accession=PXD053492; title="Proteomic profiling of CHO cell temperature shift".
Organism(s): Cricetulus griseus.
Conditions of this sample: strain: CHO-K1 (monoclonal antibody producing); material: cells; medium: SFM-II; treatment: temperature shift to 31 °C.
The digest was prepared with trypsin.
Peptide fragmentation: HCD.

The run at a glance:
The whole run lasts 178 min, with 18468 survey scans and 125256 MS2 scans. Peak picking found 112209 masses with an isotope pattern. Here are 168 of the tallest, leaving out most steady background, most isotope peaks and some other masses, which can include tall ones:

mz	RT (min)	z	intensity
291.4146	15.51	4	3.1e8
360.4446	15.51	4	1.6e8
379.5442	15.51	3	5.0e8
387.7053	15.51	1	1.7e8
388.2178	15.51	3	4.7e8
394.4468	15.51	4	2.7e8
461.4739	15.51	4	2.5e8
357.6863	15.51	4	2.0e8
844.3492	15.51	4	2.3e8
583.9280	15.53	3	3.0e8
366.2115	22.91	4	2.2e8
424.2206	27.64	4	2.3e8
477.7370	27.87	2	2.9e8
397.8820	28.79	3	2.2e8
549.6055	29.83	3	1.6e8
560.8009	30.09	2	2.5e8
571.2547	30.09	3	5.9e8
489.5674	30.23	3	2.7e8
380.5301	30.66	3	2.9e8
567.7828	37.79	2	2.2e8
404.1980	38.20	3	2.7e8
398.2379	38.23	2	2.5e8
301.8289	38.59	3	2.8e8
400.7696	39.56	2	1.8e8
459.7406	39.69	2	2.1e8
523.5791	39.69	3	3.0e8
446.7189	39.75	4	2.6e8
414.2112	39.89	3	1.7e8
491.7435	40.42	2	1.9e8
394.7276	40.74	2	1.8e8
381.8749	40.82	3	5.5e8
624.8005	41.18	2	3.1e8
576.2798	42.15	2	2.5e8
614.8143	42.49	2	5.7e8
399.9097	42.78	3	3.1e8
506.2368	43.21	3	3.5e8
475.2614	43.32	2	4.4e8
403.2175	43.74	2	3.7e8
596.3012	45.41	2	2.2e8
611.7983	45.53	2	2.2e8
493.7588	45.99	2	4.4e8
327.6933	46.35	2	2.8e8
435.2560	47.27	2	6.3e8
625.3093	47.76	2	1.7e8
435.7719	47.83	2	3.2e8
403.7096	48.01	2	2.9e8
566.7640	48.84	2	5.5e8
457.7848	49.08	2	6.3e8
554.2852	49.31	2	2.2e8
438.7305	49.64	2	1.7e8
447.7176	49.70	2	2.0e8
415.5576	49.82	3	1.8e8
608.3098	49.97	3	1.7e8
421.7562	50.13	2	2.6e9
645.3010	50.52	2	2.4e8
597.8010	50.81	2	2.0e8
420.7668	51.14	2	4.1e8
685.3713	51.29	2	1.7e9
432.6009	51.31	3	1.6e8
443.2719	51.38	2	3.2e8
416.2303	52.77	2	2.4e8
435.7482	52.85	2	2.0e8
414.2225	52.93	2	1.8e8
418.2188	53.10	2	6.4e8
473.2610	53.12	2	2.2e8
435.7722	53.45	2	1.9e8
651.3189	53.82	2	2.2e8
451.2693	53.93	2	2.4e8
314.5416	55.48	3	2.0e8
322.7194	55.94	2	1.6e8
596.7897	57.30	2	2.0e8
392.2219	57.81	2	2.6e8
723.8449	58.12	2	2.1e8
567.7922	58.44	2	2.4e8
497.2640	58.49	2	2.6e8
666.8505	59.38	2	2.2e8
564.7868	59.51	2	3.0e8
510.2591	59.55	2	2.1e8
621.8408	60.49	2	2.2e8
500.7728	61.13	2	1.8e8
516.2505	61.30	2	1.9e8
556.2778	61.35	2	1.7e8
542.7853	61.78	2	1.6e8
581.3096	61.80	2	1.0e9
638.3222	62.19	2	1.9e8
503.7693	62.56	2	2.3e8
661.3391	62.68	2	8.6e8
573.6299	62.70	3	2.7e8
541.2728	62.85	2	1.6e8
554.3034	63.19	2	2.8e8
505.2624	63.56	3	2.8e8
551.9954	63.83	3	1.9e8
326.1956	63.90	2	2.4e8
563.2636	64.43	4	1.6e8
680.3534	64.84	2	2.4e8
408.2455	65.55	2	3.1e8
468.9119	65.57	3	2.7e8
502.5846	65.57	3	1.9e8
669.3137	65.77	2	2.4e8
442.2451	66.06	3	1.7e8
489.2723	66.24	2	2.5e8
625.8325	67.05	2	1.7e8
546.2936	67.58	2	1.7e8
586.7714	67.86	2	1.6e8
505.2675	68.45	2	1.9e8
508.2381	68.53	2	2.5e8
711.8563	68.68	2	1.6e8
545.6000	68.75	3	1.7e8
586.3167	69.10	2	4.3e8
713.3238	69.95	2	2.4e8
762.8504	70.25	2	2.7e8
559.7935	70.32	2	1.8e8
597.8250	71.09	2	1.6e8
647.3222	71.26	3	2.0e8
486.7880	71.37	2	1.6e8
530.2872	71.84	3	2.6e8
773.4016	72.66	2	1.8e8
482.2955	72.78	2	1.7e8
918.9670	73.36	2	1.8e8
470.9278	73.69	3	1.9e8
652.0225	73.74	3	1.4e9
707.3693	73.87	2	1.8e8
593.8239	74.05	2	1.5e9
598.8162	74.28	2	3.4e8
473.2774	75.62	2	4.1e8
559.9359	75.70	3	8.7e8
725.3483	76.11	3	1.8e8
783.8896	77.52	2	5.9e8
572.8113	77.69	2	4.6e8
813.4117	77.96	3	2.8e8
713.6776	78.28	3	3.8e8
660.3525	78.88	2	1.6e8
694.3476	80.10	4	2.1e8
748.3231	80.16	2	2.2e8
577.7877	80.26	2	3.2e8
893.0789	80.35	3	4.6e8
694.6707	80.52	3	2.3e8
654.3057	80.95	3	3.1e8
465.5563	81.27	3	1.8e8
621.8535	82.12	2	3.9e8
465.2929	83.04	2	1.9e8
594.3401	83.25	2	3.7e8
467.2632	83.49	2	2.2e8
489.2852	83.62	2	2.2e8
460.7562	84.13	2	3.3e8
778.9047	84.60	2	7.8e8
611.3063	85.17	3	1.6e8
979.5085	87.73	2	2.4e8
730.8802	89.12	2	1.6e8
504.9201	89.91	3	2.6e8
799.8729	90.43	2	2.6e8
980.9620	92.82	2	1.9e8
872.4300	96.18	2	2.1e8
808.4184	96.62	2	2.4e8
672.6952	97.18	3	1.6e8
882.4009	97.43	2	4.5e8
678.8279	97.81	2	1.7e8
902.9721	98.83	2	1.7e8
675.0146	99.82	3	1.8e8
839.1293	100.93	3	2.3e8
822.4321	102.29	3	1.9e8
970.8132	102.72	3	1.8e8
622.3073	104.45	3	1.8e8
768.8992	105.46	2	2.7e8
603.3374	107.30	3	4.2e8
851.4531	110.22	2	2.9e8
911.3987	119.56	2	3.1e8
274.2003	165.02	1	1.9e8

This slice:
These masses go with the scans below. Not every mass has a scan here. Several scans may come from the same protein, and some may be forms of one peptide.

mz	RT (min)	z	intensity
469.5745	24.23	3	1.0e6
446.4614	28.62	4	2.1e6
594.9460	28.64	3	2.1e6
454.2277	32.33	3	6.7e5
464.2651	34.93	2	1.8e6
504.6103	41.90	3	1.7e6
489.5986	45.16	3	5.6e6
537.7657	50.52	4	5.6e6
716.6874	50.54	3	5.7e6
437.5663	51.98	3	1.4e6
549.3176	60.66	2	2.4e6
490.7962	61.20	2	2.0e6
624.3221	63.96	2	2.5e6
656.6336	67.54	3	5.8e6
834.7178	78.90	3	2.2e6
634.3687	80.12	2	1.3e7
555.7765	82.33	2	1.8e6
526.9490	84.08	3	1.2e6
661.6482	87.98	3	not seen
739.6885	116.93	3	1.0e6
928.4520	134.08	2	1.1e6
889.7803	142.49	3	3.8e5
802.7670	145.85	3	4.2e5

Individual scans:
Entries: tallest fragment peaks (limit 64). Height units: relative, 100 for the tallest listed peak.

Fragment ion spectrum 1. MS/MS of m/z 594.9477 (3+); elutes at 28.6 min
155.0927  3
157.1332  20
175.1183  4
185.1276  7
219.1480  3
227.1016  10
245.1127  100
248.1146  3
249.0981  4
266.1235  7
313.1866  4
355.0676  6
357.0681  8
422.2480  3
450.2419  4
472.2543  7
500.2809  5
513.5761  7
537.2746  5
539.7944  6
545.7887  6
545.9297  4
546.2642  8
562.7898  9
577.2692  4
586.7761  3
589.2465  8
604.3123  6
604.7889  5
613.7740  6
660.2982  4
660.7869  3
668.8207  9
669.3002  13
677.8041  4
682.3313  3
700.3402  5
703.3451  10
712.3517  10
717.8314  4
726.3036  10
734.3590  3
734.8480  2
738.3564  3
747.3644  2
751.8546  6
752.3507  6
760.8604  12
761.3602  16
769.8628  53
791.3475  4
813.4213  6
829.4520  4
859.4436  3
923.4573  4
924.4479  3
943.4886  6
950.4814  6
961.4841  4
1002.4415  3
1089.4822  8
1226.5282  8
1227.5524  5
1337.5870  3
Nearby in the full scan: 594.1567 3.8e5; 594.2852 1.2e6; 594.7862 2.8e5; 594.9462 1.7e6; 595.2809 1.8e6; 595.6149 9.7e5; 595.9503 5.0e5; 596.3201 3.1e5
Rank 1: ALQHSYLHKEESDPE
Reliability: very high
From: Cyclin-dependent kinase 4 (Cdk4, A0A8C2M165)
Marked peaks:
ion	m/z
y2	245.1127
b2	185.1276
b3	313.1866
b4	450.2419
b5	537.2746
b6	700.3402
b7	813.4213
b8	950.4814
b9²⁺	539.7944
b10²⁺	604.3123
b12²⁺	712.3517
b13²⁺	769.8628
y2-H2O	227.1016
y13-NH3²⁺	791.3475
b6-H2O	682.3313
b12-H2O²⁺	703.3451
b13-H2O²⁺	760.8604
a2	157.1332
a4	422.2480
int(QH)	266.1235
b13-H2O²⁺ iso1	761.3602

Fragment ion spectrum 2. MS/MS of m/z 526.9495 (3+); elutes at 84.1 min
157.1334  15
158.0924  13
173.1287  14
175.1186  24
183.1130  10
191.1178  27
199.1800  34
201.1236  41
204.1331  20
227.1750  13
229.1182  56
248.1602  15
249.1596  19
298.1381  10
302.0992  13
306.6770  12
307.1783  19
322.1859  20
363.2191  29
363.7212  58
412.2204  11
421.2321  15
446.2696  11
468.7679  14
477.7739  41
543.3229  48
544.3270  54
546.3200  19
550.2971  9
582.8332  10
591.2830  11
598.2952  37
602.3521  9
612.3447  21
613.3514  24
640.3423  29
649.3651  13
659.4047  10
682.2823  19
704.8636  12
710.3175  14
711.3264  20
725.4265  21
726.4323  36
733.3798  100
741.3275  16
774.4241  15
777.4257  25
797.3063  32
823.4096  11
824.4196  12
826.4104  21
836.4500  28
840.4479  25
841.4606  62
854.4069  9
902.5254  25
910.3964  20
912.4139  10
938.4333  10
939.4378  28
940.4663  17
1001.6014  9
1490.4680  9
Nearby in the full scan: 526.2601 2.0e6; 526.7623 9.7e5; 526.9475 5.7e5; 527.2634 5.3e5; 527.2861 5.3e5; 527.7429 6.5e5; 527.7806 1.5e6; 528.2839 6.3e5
Rank 1: IGEDYVKDLGQLTK
Reliability: very high
From: Alpha-1,4 glucan phosphorylase (Pygl, A0A9J7GYB8)
Marked peaks:
ion	m/z
y2	248.1602
y5	546.3200
y6	659.4047
y7	774.4241
y8	902.5254
y9	1001.6014
y10²⁺	582.8332
y11²⁺	640.3423
y12²⁺	704.8636
y13²⁺	733.3798

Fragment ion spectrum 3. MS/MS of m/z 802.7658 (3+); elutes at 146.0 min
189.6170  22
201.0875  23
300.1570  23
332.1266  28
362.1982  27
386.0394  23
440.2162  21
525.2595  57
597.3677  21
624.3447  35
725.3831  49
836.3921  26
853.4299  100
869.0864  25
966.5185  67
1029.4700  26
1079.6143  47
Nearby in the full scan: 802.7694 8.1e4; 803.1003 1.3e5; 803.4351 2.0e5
Rank 1: AEMLQALASLEGILLQTVYNTK
Reliability: high
From: Basement membrane-specific heparan sulfate proteoglycan core protein (Hspg2, A0A8C2N3A8)
Marked peaks:
ion	m/z
y3	362.1982
y4	525.2595
y5	624.3447
y6	725.3831
y7	853.4299
y8	966.5185
y9	1079.6143
b2	201.0875
b3	332.1266
int(LEG)	300.1570

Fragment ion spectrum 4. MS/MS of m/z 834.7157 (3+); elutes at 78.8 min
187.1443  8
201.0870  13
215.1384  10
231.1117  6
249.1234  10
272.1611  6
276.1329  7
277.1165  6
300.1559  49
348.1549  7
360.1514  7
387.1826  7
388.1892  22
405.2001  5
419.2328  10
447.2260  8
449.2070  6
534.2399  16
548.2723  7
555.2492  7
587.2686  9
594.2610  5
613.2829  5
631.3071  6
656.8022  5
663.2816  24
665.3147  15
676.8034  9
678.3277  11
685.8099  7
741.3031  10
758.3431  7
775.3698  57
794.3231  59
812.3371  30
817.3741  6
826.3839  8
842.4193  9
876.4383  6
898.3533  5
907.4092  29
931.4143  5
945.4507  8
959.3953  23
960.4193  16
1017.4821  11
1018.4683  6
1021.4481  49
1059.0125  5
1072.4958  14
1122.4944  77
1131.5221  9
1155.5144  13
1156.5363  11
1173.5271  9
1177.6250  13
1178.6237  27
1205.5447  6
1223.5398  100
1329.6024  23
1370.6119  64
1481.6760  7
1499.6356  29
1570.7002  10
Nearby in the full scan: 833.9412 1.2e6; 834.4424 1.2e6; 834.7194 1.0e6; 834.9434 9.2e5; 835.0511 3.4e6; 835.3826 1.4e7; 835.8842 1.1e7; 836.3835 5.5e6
Rank 1: (+42.01)-MNHTSQAFLTPTNGGQPPNYER
Reliability: very high
From: Interferon induced transmembrane protein 3 (LOC100757825, A0A8C2MTS6)
Marked peaks:
ion	m/z
y5	678.3277
y6	775.3698
y6²⁺	388.1892
y9	1017.4821
y10	1131.5221
y12	1329.6024
y12²⁺	665.3147
y17²⁺	945.4507
b6	741.3031
b7	812.3371
b8	959.3953
b9	1072.4958
b10	1173.5271
b10²⁺	587.2686
b19²⁺	1018.4683
y3-H2O	449.2070
y6-NH3	758.3431
y12-NH3²⁺	656.8022
y21-NH3²⁺	1156.5363
b7-H2O	794.3231
b10-H2O	1155.5144
a8	931.4143
int(PTNGGQ)	555.2492
Probably co-isolated: VAEFTTNLMEEEEK [z=2] - b3 300.1559, y3 405.2001, b4 447.2260, y4 534.2399, b5 548.2723, y5 663.2816, y7 907.4092, y8 1021.4481, y9 1122.4944, y10 1223.5398, y11 1370.6119, y13 1570.7002

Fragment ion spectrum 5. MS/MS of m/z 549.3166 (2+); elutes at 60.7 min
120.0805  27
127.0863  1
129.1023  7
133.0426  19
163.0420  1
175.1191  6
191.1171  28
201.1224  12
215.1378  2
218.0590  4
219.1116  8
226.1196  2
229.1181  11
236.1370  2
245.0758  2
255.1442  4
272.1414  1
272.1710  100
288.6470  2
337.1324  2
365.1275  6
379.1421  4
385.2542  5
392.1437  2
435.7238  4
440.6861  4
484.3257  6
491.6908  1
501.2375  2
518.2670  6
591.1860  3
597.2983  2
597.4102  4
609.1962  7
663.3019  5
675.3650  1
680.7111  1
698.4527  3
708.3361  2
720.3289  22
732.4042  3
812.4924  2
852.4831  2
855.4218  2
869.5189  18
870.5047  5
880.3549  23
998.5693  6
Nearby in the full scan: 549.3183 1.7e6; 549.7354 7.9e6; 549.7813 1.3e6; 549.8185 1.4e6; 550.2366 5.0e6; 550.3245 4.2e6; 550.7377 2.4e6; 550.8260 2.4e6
Rank 1: VEGNTLVIPR
Reliability: very high
From: Basement membrane-specific heparan sulfate proteoglycan core protein (Hspg2, A0A8C2N3A8)
Marked peaks:
ion	m/z
y1	175.1191
y2	272.1710
y3	385.2542
y4	484.3257
y5	597.4102
y6	698.4527
y7	812.4924
y8	869.5189
y9	998.5693
b2	229.1181
b5	501.2375
y2-NH3	255.1442
y8-NH3	852.4831
b6-NH3	597.2983
a2	201.1224
int(TL)	215.1378

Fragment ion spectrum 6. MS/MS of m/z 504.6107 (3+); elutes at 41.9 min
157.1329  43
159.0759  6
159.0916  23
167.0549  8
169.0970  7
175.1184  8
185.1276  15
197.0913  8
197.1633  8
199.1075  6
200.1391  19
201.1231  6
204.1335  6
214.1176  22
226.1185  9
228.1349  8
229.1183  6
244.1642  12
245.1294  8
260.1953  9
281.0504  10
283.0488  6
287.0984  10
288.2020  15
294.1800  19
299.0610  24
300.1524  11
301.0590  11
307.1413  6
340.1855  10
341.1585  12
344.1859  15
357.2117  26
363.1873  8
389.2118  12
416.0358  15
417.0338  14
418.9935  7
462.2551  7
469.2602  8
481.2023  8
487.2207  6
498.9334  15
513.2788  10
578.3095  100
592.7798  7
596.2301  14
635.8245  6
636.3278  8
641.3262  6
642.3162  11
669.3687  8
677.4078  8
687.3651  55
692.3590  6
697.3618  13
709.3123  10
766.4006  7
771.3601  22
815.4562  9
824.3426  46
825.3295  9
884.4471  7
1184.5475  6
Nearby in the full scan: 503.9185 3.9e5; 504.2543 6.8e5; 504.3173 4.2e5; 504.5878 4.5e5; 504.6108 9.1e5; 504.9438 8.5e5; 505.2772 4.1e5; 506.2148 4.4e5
Rank 1: KLDPGWKPQVSEK
Reliability: very high
From: Acyl-CoA-binding domain-containing protein 6 (Acbd6, G3H7I4)
Marked peaks:
ion	m/z
y3	363.1873
y4	462.2551
y6	687.3651
y6²⁺	344.1859
y7	815.4562
y10²⁺	578.3095
y11²⁺	635.8245
y12²⁺	692.3590
b3	357.2117
b6	697.3618
b3-NH3	340.1855
a6	669.3687
precursor-NH3³⁺	498.9334
int(PGW)	341.1585
imm(W)	159.0916
y11²⁺ iso1	636.3278
Probably co-isolated: ALDLDSSC(+57.02)K [z=2] - b2 185.1276, b3 300.1524, y2 307.1413, y4 481.2023, y5 596.2301, y6 709.3123, y7 824.3426

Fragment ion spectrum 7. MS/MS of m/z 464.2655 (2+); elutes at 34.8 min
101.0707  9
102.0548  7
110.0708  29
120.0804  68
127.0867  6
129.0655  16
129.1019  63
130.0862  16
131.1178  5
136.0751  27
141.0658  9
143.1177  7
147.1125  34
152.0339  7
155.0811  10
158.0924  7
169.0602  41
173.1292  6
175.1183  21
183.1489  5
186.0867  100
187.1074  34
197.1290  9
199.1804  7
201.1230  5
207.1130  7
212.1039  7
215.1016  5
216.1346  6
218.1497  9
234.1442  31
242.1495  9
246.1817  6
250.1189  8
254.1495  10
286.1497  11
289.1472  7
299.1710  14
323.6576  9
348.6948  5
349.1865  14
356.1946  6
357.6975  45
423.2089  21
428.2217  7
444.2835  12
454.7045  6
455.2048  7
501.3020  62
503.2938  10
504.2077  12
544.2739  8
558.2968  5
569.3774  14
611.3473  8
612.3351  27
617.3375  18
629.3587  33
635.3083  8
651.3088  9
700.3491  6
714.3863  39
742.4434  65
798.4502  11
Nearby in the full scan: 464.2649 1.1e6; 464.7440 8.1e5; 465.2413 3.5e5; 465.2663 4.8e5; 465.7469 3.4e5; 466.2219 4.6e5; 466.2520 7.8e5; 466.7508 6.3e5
Rank 1: GQLQGPISK
Reliability: very high
From: Acylphosphatase (A0A8C2QMP2)
Marked peaks:
ion	m/z
y1	147.1125
y2	234.1442
y4	444.2835
y5	501.3020
y6	629.3587
y7	742.4434
b2	186.0867
b3	299.1710
y1-H2O	129.1019
y1-NH3	130.0862
y2-H2O	216.1346
y5-H2O²⁺	242.1495
y6-H2O	611.3473
y6-NH3	612.3351
b2-NH3	169.0602
a2	158.0924
int(GP-CO)	127.0867
int(GP)	155.0811
int(IS-CO)	173.1292
int(IS)	201.1230
imm(Q)	101.0707

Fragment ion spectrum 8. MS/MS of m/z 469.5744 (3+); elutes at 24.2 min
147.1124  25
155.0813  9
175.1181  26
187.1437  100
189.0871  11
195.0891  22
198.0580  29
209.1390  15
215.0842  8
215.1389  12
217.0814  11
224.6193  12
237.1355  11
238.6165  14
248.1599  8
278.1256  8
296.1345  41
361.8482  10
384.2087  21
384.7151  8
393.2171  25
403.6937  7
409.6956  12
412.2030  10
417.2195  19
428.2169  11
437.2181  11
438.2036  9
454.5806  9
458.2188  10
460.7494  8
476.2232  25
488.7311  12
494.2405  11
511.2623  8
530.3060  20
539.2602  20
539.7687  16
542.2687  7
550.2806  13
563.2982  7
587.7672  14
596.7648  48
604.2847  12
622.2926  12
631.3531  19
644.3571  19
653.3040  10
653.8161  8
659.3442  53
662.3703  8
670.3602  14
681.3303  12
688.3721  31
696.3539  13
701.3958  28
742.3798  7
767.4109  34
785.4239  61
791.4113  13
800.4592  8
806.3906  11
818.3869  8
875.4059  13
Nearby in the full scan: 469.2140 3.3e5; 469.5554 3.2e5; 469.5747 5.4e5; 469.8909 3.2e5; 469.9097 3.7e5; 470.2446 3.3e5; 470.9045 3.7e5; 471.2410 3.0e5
Rank 1: GHTPTQPGTLNQR
Reliability: very high
From: Basement membrane-specific heparan sulfate proteoglycan core protein (Hspg2, A0A8C2N3A8)
Marked peaks:
ion	m/z
y1	175.1181
y3	417.2195
y4	530.3060
y5	631.3531
y6	688.3721
y7	785.4239
y7²⁺	393.2171
b2	195.0891
b3	296.1345
b5	494.2405
b6	622.2926
y6-H2O	670.3602
y7-H2O	767.4109
y7-H2O²⁺	384.2087
b3-H2O	278.1256
b5-H2O	476.2232
b5-H2O²⁺	238.6165
b6-H2O	604.2847

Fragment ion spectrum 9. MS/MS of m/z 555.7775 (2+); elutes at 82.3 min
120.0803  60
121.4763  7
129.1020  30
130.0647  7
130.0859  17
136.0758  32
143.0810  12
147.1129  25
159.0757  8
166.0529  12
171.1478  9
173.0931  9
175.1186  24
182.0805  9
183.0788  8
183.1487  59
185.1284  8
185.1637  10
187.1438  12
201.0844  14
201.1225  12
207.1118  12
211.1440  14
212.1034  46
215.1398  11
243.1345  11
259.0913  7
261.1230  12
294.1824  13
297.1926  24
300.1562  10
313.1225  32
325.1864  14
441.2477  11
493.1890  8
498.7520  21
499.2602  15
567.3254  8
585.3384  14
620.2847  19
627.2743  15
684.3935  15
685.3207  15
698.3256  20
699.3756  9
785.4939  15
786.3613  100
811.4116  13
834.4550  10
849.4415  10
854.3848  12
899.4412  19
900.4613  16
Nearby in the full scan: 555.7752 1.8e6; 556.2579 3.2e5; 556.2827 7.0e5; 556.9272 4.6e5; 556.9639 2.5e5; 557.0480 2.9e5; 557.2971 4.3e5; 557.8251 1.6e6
Rank 1: GGPITEDFFK
Reliability: very high
From: Conserved oligomeric Golgi complex subunit 6 (Cog6, G3I7P9)
Marked peaks:
ion	m/z
y1	147.1129
y2	294.1824
y3	441.2477
y5	685.3207
y6	786.3613
y7	899.4412
y8²⁺	498.7520
b3	212.1034
b4	325.1864
y1-H2O	129.1020
y1-NH3	130.0859
a4	297.1926
int(TEDF)	493.1890
imm(F)	120.0803

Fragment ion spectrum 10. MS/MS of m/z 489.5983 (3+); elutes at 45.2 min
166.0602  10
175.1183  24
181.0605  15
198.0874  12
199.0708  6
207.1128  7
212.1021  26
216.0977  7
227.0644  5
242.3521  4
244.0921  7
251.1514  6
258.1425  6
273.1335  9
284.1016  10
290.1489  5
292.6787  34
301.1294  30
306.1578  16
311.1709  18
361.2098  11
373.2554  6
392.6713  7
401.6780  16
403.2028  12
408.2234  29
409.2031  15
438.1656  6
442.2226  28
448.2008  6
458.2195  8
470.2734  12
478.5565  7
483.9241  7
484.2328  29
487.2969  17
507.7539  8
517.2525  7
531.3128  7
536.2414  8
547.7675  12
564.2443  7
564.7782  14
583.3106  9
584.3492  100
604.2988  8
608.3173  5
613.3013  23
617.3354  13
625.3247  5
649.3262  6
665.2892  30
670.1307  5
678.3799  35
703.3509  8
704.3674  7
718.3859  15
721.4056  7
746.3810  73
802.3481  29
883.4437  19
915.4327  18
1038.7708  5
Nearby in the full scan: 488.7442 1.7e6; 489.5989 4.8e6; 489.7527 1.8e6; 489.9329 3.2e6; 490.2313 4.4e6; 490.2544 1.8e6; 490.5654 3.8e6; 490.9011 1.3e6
Rank 1: RLEAFEHPNVVR
Reliability: very high
From: Cyclin-dependent kinase 4 (Cdk4, A0A8C2M165)
Marked peaks:
ion	m/z
y1	175.1183
y3	373.2554
y4	487.2969
y5	584.3492
y5²⁺	292.6787
y6	721.4056
y6²⁺	361.2098
b4	470.2734
b5	617.3354
b6	746.3810
b7	883.4437
b7²⁺	442.2226
b9²⁺	547.7675
a6	718.3859
precursor-NH3³⁺	483.9241
int(PNV)	311.1709
Probably co-isolated: QDPNVLHTEEMR [z=3] - b2 244.0921, y2 306.1578, y4 564.2443, y5 665.2892, y6 802.3481, y7 915.4327

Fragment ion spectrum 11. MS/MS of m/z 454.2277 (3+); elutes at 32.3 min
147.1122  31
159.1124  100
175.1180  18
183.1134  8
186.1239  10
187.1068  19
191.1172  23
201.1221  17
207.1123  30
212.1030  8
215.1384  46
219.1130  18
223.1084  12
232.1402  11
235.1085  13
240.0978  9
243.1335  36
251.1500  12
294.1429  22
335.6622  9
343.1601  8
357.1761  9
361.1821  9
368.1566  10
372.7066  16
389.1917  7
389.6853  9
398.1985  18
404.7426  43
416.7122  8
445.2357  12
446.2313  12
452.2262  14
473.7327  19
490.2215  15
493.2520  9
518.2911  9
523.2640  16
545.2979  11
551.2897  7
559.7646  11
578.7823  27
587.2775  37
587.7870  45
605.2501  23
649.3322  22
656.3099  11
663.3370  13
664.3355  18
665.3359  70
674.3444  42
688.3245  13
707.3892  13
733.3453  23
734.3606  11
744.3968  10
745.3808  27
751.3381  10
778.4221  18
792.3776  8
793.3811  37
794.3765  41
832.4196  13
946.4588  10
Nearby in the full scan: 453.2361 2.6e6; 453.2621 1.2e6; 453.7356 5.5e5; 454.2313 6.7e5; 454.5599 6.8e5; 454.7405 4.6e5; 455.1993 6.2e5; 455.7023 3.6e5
Rank 1: SVEVNVKDEEGR
Reliability: very high
From: Acyl-CoA-binding domain-containing protein 6 (Acbd6, G3H7I4)
Marked peaks:
ion	m/z
y1	175.1180
y2	232.1402
y3	361.1821
y4	490.2215
y5	605.2501
y6	733.3453
y7	832.4196
y7²⁺	416.7122
y8	946.4588
y8²⁺	473.7327
y9²⁺	523.2640
y10²⁺	587.7870
b2	187.1068
y10-H2O²⁺	578.7823
a2	159.1124
int(EVN)	343.1601

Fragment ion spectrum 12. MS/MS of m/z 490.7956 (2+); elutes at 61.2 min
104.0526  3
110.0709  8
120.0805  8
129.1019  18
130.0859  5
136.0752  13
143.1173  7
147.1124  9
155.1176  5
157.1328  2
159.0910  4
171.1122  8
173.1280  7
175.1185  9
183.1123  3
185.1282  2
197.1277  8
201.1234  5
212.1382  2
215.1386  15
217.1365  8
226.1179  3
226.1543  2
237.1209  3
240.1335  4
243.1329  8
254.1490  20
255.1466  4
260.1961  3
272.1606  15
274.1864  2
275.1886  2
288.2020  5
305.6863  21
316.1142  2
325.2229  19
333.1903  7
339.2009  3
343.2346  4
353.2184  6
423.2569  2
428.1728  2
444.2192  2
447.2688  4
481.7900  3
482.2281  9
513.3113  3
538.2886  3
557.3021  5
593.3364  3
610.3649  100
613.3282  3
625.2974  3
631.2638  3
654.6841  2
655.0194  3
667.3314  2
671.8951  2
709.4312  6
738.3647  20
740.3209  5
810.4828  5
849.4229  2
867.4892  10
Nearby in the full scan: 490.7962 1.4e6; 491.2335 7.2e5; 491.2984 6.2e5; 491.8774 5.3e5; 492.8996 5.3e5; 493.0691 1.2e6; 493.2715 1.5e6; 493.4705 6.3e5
Rank 1: LGTVPQIPR
Reliability: very high
From: Basement membrane-specific heparan sulfate proteoglycan core protein (Hspg2, A0A8C2N3A8)
Marked peaks:
ion	m/z
y1	175.1185
y4	513.3113
y5	610.3649
y5²⁺	305.6863
y7	810.4828
y8	867.4892
b2	171.1122
b3	272.1606
b7	709.4312
y2-NH3	255.1466
y5-NH3	593.3364
b3-H2O	254.1490
b4-H2O	353.2184
a2	143.1173
precursor-H2O²⁺	481.7900
int(TV-CO)	173.1280
int(TV-H2O)	183.1123
int(VP)	197.1277
int(TV)	201.1234
int(PQ)	226.1179
int(PQI)	339.2009

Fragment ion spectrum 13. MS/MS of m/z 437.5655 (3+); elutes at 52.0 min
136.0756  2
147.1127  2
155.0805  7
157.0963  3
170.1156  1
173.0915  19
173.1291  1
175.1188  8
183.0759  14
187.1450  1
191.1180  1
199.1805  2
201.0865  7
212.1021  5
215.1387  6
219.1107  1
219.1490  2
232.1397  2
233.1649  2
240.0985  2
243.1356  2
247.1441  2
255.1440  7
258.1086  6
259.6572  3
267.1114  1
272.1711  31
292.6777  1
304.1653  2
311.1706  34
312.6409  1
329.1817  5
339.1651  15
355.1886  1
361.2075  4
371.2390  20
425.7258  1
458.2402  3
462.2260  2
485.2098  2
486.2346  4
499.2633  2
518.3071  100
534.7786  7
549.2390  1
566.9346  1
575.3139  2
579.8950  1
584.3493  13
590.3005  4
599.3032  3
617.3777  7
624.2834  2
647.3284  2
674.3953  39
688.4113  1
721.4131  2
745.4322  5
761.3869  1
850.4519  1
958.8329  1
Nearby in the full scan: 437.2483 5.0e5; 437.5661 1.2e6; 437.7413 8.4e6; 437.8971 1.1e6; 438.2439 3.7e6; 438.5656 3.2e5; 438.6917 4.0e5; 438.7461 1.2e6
Compared with scan 10, this peptide measures about 156.10 Da lighter. Shared peaks include scan 10's y1, y5, y5²⁺, y6 and y6²⁺.
Rank 1: LEAFEHPNVVR
Reliability: high
From: Cyclin-dependent kinase 4 (Cdk4, A0A8C2M165)
Marked peaks:
ion	m/z
y1	175.1188
y5	584.3493
y5²⁺	292.6777
y6	721.4131
y6²⁺	361.2075
y7	850.4519
y7²⁺	425.7258
y8²⁺	499.2633
y9²⁺	534.7786
y10²⁺	599.3032
b2	243.1356
y10-H2O²⁺	590.3005
a2	215.1387
Probably co-isolated: EAGVFVPR [z=2] - b2 201.0865, b3 258.1086, y2 272.1711, y3 371.2390, y4 518.3071, y5 617.3777, y6 674.3953, y7 745.4322

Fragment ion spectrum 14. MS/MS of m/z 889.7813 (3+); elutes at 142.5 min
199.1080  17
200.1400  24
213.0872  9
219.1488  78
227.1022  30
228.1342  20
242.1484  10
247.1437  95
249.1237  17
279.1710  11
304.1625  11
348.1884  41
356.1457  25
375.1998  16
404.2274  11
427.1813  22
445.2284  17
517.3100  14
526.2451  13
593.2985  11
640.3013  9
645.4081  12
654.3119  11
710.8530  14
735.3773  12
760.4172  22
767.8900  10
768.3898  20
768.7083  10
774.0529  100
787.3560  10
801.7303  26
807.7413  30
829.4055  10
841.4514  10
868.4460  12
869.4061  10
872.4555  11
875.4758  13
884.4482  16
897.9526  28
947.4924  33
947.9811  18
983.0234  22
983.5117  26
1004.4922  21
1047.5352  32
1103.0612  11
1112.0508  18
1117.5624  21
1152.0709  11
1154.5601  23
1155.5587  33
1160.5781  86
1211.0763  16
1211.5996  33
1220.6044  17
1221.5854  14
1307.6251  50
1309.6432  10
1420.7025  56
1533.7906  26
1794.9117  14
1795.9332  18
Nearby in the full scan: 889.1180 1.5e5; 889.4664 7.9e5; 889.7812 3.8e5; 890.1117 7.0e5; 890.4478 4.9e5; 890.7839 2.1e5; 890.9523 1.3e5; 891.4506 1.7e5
Rank 1: VFTPEEAVNFILSCLEDDKIQTR
Reliability: very high
From: Integrin-linked kinase-associated serine/threonine phosphatase 2C (Ilkap, A0A8C2LJ92)
Marked peaks:
ion	m/z
y3	404.2274
y4	517.3100
y5	645.4081
y6	760.4172
y8	1004.4922
y10	1220.6044
y11	1307.6251
y11²⁺	654.3119
y12	1420.7025
y12²⁺	710.8530
y13	1533.7906
y15	1794.9117
y15²⁺	897.9526
y16²⁺	947.4924
y17²⁺	983.0234
y18²⁺	1047.5352
y19²⁺	1112.0508
y20²⁺	1160.5781
y20³⁺	774.0529
y21³⁺	807.7413
b2	247.1437
b3	348.1884
y19-H2O²⁺	1103.0612
y20-NH3²⁺	1152.0709
a2	219.1488
int(TP)	199.1080
int(PE)	227.1022
int(IQ)	242.1484
int(FT)	249.1237
int(PEE)	356.1457
int(NFI)	375.1998
int(PEEA)	427.1813

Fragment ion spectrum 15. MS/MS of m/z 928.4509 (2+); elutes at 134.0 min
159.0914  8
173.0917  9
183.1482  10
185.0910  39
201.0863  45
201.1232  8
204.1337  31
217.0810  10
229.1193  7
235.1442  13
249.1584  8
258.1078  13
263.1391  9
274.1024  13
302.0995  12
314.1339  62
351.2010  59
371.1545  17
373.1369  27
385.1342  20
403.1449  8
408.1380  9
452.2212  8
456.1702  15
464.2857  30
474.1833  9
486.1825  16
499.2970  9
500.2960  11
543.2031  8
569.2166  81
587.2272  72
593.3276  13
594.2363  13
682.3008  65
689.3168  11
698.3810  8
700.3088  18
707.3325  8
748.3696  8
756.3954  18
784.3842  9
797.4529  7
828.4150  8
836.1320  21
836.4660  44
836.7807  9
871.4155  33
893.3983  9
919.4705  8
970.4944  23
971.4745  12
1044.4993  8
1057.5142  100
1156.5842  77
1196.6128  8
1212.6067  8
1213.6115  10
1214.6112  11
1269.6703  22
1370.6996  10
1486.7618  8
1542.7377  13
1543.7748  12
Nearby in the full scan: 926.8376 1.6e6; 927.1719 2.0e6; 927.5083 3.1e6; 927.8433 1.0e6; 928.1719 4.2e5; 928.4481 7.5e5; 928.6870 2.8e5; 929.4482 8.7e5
Rank 1: (+42.01)-AAEGDTLVSVDYEIFGK
Reliability: very high
From: Acylphosphatase (A0A8C2QMP2)
Marked peaks:
ion	m/z
y2	204.1337
y3	351.2010
y4	464.2857
y5	593.3276
y6	756.3954
y7	871.4155
y8	970.4944
y9	1057.5142
y10	1156.5842
y11	1269.6703
y12	1370.6996
b2	185.0910
b3	314.1339
b4	371.1545
b5	486.1825
b6	587.2272
b7	700.3088
b6-H2O	569.2166
b7-H2O	682.3008
int(AE-CO)	173.0917
int(AE)	201.0863
int(DT)	217.0810
int(AEG)	258.1078
int(GDT)	274.1024
int(EGD)	302.0995
int(AEGD)	373.1369
int(EGDT)	403.1449
int(DYE)	408.1380

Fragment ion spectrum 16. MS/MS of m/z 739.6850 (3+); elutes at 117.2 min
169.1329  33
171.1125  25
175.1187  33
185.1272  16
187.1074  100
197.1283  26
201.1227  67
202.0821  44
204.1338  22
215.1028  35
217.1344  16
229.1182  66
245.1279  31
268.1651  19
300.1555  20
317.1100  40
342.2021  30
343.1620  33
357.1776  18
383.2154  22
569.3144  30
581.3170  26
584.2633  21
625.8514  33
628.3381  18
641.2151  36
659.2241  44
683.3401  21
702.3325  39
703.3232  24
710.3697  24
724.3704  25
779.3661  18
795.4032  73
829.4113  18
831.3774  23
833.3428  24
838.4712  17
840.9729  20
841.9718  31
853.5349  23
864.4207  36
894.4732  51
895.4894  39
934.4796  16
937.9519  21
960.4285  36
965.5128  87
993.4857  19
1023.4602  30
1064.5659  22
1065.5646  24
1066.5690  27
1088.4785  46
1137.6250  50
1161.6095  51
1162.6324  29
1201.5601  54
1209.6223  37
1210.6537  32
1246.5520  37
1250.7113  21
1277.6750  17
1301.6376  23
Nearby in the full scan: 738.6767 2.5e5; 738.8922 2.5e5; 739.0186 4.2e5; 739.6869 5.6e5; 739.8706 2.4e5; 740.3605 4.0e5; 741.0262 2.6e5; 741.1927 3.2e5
Rank 1: DVQFAVEQVLQEEGFDAHR
Reliability: very high
From: Acylamino-acid-releasing enzyme (Apeh, G3H8F2)
Marked peaks:
ion	m/z
y1	175.1187
y3	383.2154
y6	702.3325
y7	831.3774
y9	1088.4785
y10	1201.5601
y13²⁺	779.3661
y15²⁺	864.4207
y16²⁺	937.9519
b2	215.1028
b3	343.1620
a2	187.1074
int(AVE)	300.1555
int(VEQ)	357.1776
Probably co-isolated: SNDPVAVAFADMLK [z=2] - b2 202.0821, b3 317.1100, b7 683.3401, y6 724.3704, y7 795.4032, y8 894.4732, y9 965.5128

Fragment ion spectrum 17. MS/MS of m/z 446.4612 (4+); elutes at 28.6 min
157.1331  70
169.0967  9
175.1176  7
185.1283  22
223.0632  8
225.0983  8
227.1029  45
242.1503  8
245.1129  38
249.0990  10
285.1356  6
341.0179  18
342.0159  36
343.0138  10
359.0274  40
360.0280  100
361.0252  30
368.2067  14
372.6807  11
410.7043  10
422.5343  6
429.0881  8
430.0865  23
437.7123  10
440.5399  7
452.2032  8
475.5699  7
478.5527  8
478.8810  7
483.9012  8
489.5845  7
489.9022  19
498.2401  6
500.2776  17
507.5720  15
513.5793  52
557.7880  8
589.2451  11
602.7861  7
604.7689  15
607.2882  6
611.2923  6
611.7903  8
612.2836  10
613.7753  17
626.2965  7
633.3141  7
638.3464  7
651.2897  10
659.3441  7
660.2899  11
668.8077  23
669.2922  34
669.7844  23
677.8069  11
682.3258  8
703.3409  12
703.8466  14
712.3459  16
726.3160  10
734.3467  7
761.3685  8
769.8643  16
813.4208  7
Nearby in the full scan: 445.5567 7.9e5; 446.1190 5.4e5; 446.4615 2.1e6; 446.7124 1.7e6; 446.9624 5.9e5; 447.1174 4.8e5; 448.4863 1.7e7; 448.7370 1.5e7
The same neutral mass as scan 1, in a different charge state and at about the same time. Recurring here: scan 1's b2, b7, b12²⁺, b13²⁺ and y2.
Rank 1: ALQHSYLHKEESDPE
Reliability: high
From: Cyclin-dependent kinase 4 (Cdk4, A0A8C2M165)
Marked peaks:
ion	m/z
y2	245.1129
b2	185.1283
b7	813.4208
b12²⁺	712.3459
b13²⁺	769.8643
b13³⁺	513.5793
y2-H2O	227.1029
b6-H2O	682.3258
b12-H2O²⁺	703.3409
a2	157.1331
b12-H2O²⁺ iso1	703.8466

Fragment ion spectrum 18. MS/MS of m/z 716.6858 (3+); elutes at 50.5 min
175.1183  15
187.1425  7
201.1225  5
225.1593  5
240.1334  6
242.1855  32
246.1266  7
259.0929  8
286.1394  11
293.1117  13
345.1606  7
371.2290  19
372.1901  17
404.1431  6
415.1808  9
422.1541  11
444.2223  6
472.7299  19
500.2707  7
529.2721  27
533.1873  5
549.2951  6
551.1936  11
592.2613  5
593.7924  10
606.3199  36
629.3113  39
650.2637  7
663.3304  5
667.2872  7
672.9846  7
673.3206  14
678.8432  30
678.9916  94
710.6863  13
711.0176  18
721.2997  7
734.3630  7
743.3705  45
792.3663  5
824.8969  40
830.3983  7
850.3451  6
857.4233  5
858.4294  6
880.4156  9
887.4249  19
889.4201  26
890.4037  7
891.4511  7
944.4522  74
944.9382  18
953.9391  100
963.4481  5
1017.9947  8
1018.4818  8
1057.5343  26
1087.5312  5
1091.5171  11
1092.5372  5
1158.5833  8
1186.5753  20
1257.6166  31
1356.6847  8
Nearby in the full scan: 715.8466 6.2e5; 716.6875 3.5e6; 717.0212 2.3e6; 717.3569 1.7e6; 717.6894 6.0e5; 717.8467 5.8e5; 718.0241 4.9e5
Rank 1: IKEEYEVAELGGSHGSTSVR
Reliability: very high
From: Interferon induced transmembrane protein 3 (LOC100757825, A0A8C2MTS6)
Marked peaks:
ion	m/z
y1	175.1183
y5	549.2951
y6	606.3199
y7	743.3705
y7²⁺	372.1901
y8	830.3983
y9	887.4249
y9²⁺	444.2223
y10	944.4522
y10²⁺	472.7299
y11	1057.5343
y11²⁺	529.2721
y12	1186.5753
y12²⁺	593.7924
y13	1257.6166
y13²⁺	629.3113
y14	1356.6847
y14²⁺	678.8432
y16²⁺	824.8969
y17²⁺	889.4201
y18²⁺	953.9391
y19²⁺	1017.9947
y19³⁺	678.9916
b2	242.1855
b3	371.2290
b4	500.2707
b5	663.3304
b6	792.3663
b7	891.4511
b9	1091.5171
y15-H2O²⁺	734.3630
y17-H2O²⁺	880.4156
y18-H2O²⁺	944.9382
b2-NH3	225.1593
precursor-H2O³⁺	710.6863
precursor-NH3³⁺	711.0176
int(EE)	259.0929
int(EY)	293.1117
int(EEY-H2O)	404.1431
int(EEY)	422.1541
int(EEYE)	551.1936

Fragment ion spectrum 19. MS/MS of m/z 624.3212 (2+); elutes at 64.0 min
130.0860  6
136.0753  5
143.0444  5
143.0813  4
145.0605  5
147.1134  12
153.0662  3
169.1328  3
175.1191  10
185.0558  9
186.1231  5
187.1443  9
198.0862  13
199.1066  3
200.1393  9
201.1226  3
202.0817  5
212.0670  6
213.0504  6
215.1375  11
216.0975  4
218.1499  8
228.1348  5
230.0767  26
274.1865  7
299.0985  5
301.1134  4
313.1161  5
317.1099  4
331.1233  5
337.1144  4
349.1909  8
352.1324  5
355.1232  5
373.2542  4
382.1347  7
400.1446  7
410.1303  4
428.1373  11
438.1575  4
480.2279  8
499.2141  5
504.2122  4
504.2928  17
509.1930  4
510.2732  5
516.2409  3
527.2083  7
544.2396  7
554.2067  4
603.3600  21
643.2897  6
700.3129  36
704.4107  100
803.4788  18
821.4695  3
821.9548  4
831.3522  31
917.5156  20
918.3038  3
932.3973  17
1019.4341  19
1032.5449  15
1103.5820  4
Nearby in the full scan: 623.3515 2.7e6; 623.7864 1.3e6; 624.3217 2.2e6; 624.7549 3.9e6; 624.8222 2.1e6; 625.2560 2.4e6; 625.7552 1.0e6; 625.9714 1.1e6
Rank 1: GSADNVTVMVVR
Reliability: very high
From: Integrin-linked kinase-associated serine/threonine phosphatase 2C (Ilkap, A0A8C2LJ92)
Marked peaks:
ion	m/z
y1	175.1191
y2	274.1865
y3	373.2542
y4	504.2928
y5	603.3600
y6	704.4107
y7	803.4788
y8	917.5156
y9	1032.5449
y10	1103.5820
b2	145.0605
b3	216.0975
b4	331.1233
b6	544.2396
b3-H2O	198.0862
b4-H2O	313.1161
b5-NH3	428.1373
b6-NH3	527.2083
a6	516.2409
int(VT)	201.1226
int(ADN)	301.1134
Probably co-isolated: DNSTMGYMMAK [z=2] - y1 147.1134, y2 218.1499, b2 230.0767, b3 317.1099, y3 349.1909, y4 480.2279, y5 643.2897, y6 700.3129, y7 831.3522, y8 932.3973, y9 1019.4341

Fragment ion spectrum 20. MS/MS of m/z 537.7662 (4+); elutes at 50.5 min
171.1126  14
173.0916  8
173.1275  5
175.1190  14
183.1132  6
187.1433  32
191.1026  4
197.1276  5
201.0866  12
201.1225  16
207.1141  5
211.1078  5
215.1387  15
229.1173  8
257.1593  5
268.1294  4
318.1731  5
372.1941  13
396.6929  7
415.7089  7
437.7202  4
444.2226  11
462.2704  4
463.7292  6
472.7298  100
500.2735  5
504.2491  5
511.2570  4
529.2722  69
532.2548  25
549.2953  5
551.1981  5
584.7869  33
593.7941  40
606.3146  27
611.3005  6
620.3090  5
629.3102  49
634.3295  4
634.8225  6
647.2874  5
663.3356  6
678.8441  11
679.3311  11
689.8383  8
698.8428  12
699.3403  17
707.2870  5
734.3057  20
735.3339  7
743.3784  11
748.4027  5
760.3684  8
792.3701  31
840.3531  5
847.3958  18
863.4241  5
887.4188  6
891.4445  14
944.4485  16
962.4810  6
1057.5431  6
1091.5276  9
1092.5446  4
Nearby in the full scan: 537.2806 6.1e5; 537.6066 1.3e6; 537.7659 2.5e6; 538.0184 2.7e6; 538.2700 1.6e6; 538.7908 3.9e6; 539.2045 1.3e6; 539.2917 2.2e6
The same neutral mass as scan 18, at another charge and at about the same time. Recurring here: that scan's y9²⁺, y10, y10²⁺, y11, y11²⁺, y12²⁺, y13²⁺ and y14²⁺.
Rank 1: IKEEYEVAELGGSHGSTSVR
Reliability: very high
From: Interferon induced transmembrane protein 3 (LOC100757825, A0A8C2MTS6)
Marked peaks:
ion	m/z
y1	175.1190
y4	462.2704
y5	549.2953
y6	606.3146
y7	743.3784
y7²⁺	372.1941
y8²⁺	415.7089
y9	887.4188
y9²⁺	444.2226
y10	944.4485
y10²⁺	472.7298
y11	1057.5431
y11²⁺	529.2722
y12²⁺	593.7941
y13²⁺	629.3102
y14²⁺	678.8441
b4	500.2735
b5	663.3356
b6	792.3701
b6²⁺	396.6929
b7	891.4445
b8	962.4810
b9	1091.5276
y2-NH3	257.1593
y10-H2O²⁺	463.7292
y12-H2O²⁺	584.7869
y13-H2O²⁺	620.3090
b7-NH3²⁺	437.7202
int(VA)	171.1126
int(AE-CO)	173.0916
int(AE)	201.0866
int(EV-CO)	201.1225
int(EV-H2O)	211.1078
int(EV)	229.1173
int(EEYE)	551.1981

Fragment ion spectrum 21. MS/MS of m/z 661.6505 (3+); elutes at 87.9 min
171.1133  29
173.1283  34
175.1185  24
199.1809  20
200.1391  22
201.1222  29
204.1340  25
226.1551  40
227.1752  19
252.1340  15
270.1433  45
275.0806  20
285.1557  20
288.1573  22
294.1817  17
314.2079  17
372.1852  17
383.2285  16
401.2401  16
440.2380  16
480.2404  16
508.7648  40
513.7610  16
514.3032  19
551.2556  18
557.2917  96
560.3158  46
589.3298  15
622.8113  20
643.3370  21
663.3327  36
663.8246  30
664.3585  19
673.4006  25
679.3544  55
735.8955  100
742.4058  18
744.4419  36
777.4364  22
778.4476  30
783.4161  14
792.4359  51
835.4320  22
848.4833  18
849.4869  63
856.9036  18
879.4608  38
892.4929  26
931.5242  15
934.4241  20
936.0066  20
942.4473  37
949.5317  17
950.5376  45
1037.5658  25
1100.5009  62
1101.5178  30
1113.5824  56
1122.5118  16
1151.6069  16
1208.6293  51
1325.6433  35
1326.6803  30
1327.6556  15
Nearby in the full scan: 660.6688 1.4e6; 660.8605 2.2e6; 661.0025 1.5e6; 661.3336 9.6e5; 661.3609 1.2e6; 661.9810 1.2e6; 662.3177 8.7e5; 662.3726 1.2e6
Rank 1: VGNC(+57.02)NIPKPNFFDFEGK
Reliability: high
From: Acyl-CoA-binding domain-containing protein 6 (Acbd6, G3H7I4)
Marked peaks:
ion	m/z
y2	204.1340
y4	480.2404
y9	1100.5009
y11	1325.6433
y11²⁺	663.3327
y14²⁺	856.9036
y16²⁺	942.4473
Probably co-isolated: LSSLIILMPHHVEPLER [z=3] - y1 175.1185, b2 201.1222, b4 401.2401, y5 643.3370, y6 742.4058, y7 879.4608, y9 1113.5824

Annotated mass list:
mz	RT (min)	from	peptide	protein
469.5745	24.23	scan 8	GHTPTQPGTLNQR	Hspg2
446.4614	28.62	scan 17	ALQHSYLHKEESDPE	Cdk4
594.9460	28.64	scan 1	ALQHSYLHKEESDPE	Cdk4
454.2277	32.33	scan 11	SVEVNVKDEEGR	Acbd6
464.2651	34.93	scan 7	GQLQGPISK	Acylphosphatase (A0A8C2QMP2)
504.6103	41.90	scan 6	KLDPGWKPQVSEK	Acbd6
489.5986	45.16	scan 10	RLEAFEHPNVVR	Cdk4
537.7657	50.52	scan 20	IKEEYEVAELGGSHGSTSVR	Interferon induced transmembrane protein 3 (A0A8C2MTS6)
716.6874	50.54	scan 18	IKEEYEVAELGGSHGSTSVR	Interferon induced transmembrane protein 3 (A0A8C2MTS6)
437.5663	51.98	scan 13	LEAFEHPNVVR	Cdk4
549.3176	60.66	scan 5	VEGNTLVIPR	Hspg2
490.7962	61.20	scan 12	LGTVPQIPR	Hspg2
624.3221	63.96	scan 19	GSADNVTVMVVR	Ilkap
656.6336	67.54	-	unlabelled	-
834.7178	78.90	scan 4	(+42.01)-MNHTSQAFLTPTNGGQPPNYER	Interferon induced transmembrane protein 3 (A0A8C2MTS6)
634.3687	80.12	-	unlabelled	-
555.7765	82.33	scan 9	GGPITEDFFK	Cog6
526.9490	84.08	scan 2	IGEDYVKDLGQLTK	Pygl
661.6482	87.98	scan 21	VGNC(+57.02)NIPKPNFFDFEGK	Acbd6
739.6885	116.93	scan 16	DVQFAVEQVLQEEGFDAHR	Apeh
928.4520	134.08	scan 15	(+42.01)-AAEGDTLVSVDYEIFGK	Acylphosphatase (A0A8C2QMP2)
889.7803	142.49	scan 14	VFTPEEAVNFILSCLEDDKIQTR	Ilkap
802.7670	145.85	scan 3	AEMLQALASLEGILLQTVYNTK	Hspg2

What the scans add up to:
- Scans 1, 10, 13 and 17: 3 peptides of Cyclin-dependent kinase 4 (Cdk4, A0A8C2M165). These scans cover residues 62-73 and 289-303 of its 303 residues.
- Scans 3, 5, 8 and 12: 4 peptides of Basement membrane-specific heparan sulfate proteoglycan core protein (Hspg2, A0A8C2N3A8). These scans cover residues 189-197, 648-660, 680-701 and 3256-3265 of its 4388 residues.
- Scans 4, 18 and 20: 2 peptides of Interferon induced transmembrane protein 3 (LOC100757825, A0A8C2MTS6). These scans cover residues 1-42 of its 137 residues.
- Scans 6, 11 and 21: 3 peptides of Acyl-CoA-binding domain-containing protein 6 (Acbd6, G3H7I4). These scans cover residues 77-93, 120-132 and 182-193 of its 282 residues.
- Scans 7 and 15: 2 peptides of Acylphosphatase (A0A8C2QMP2). These scans cover residues 50-66 and 99-107 of its 148 residues.
- Scans 14 and 19: 2 peptides of Integrin-linked kinase-associated serine/threonine phosphatase 2C (Ilkap, A0A8C2LJ92). These scans cover residues 331-353 and 378-389 of its 392 residues.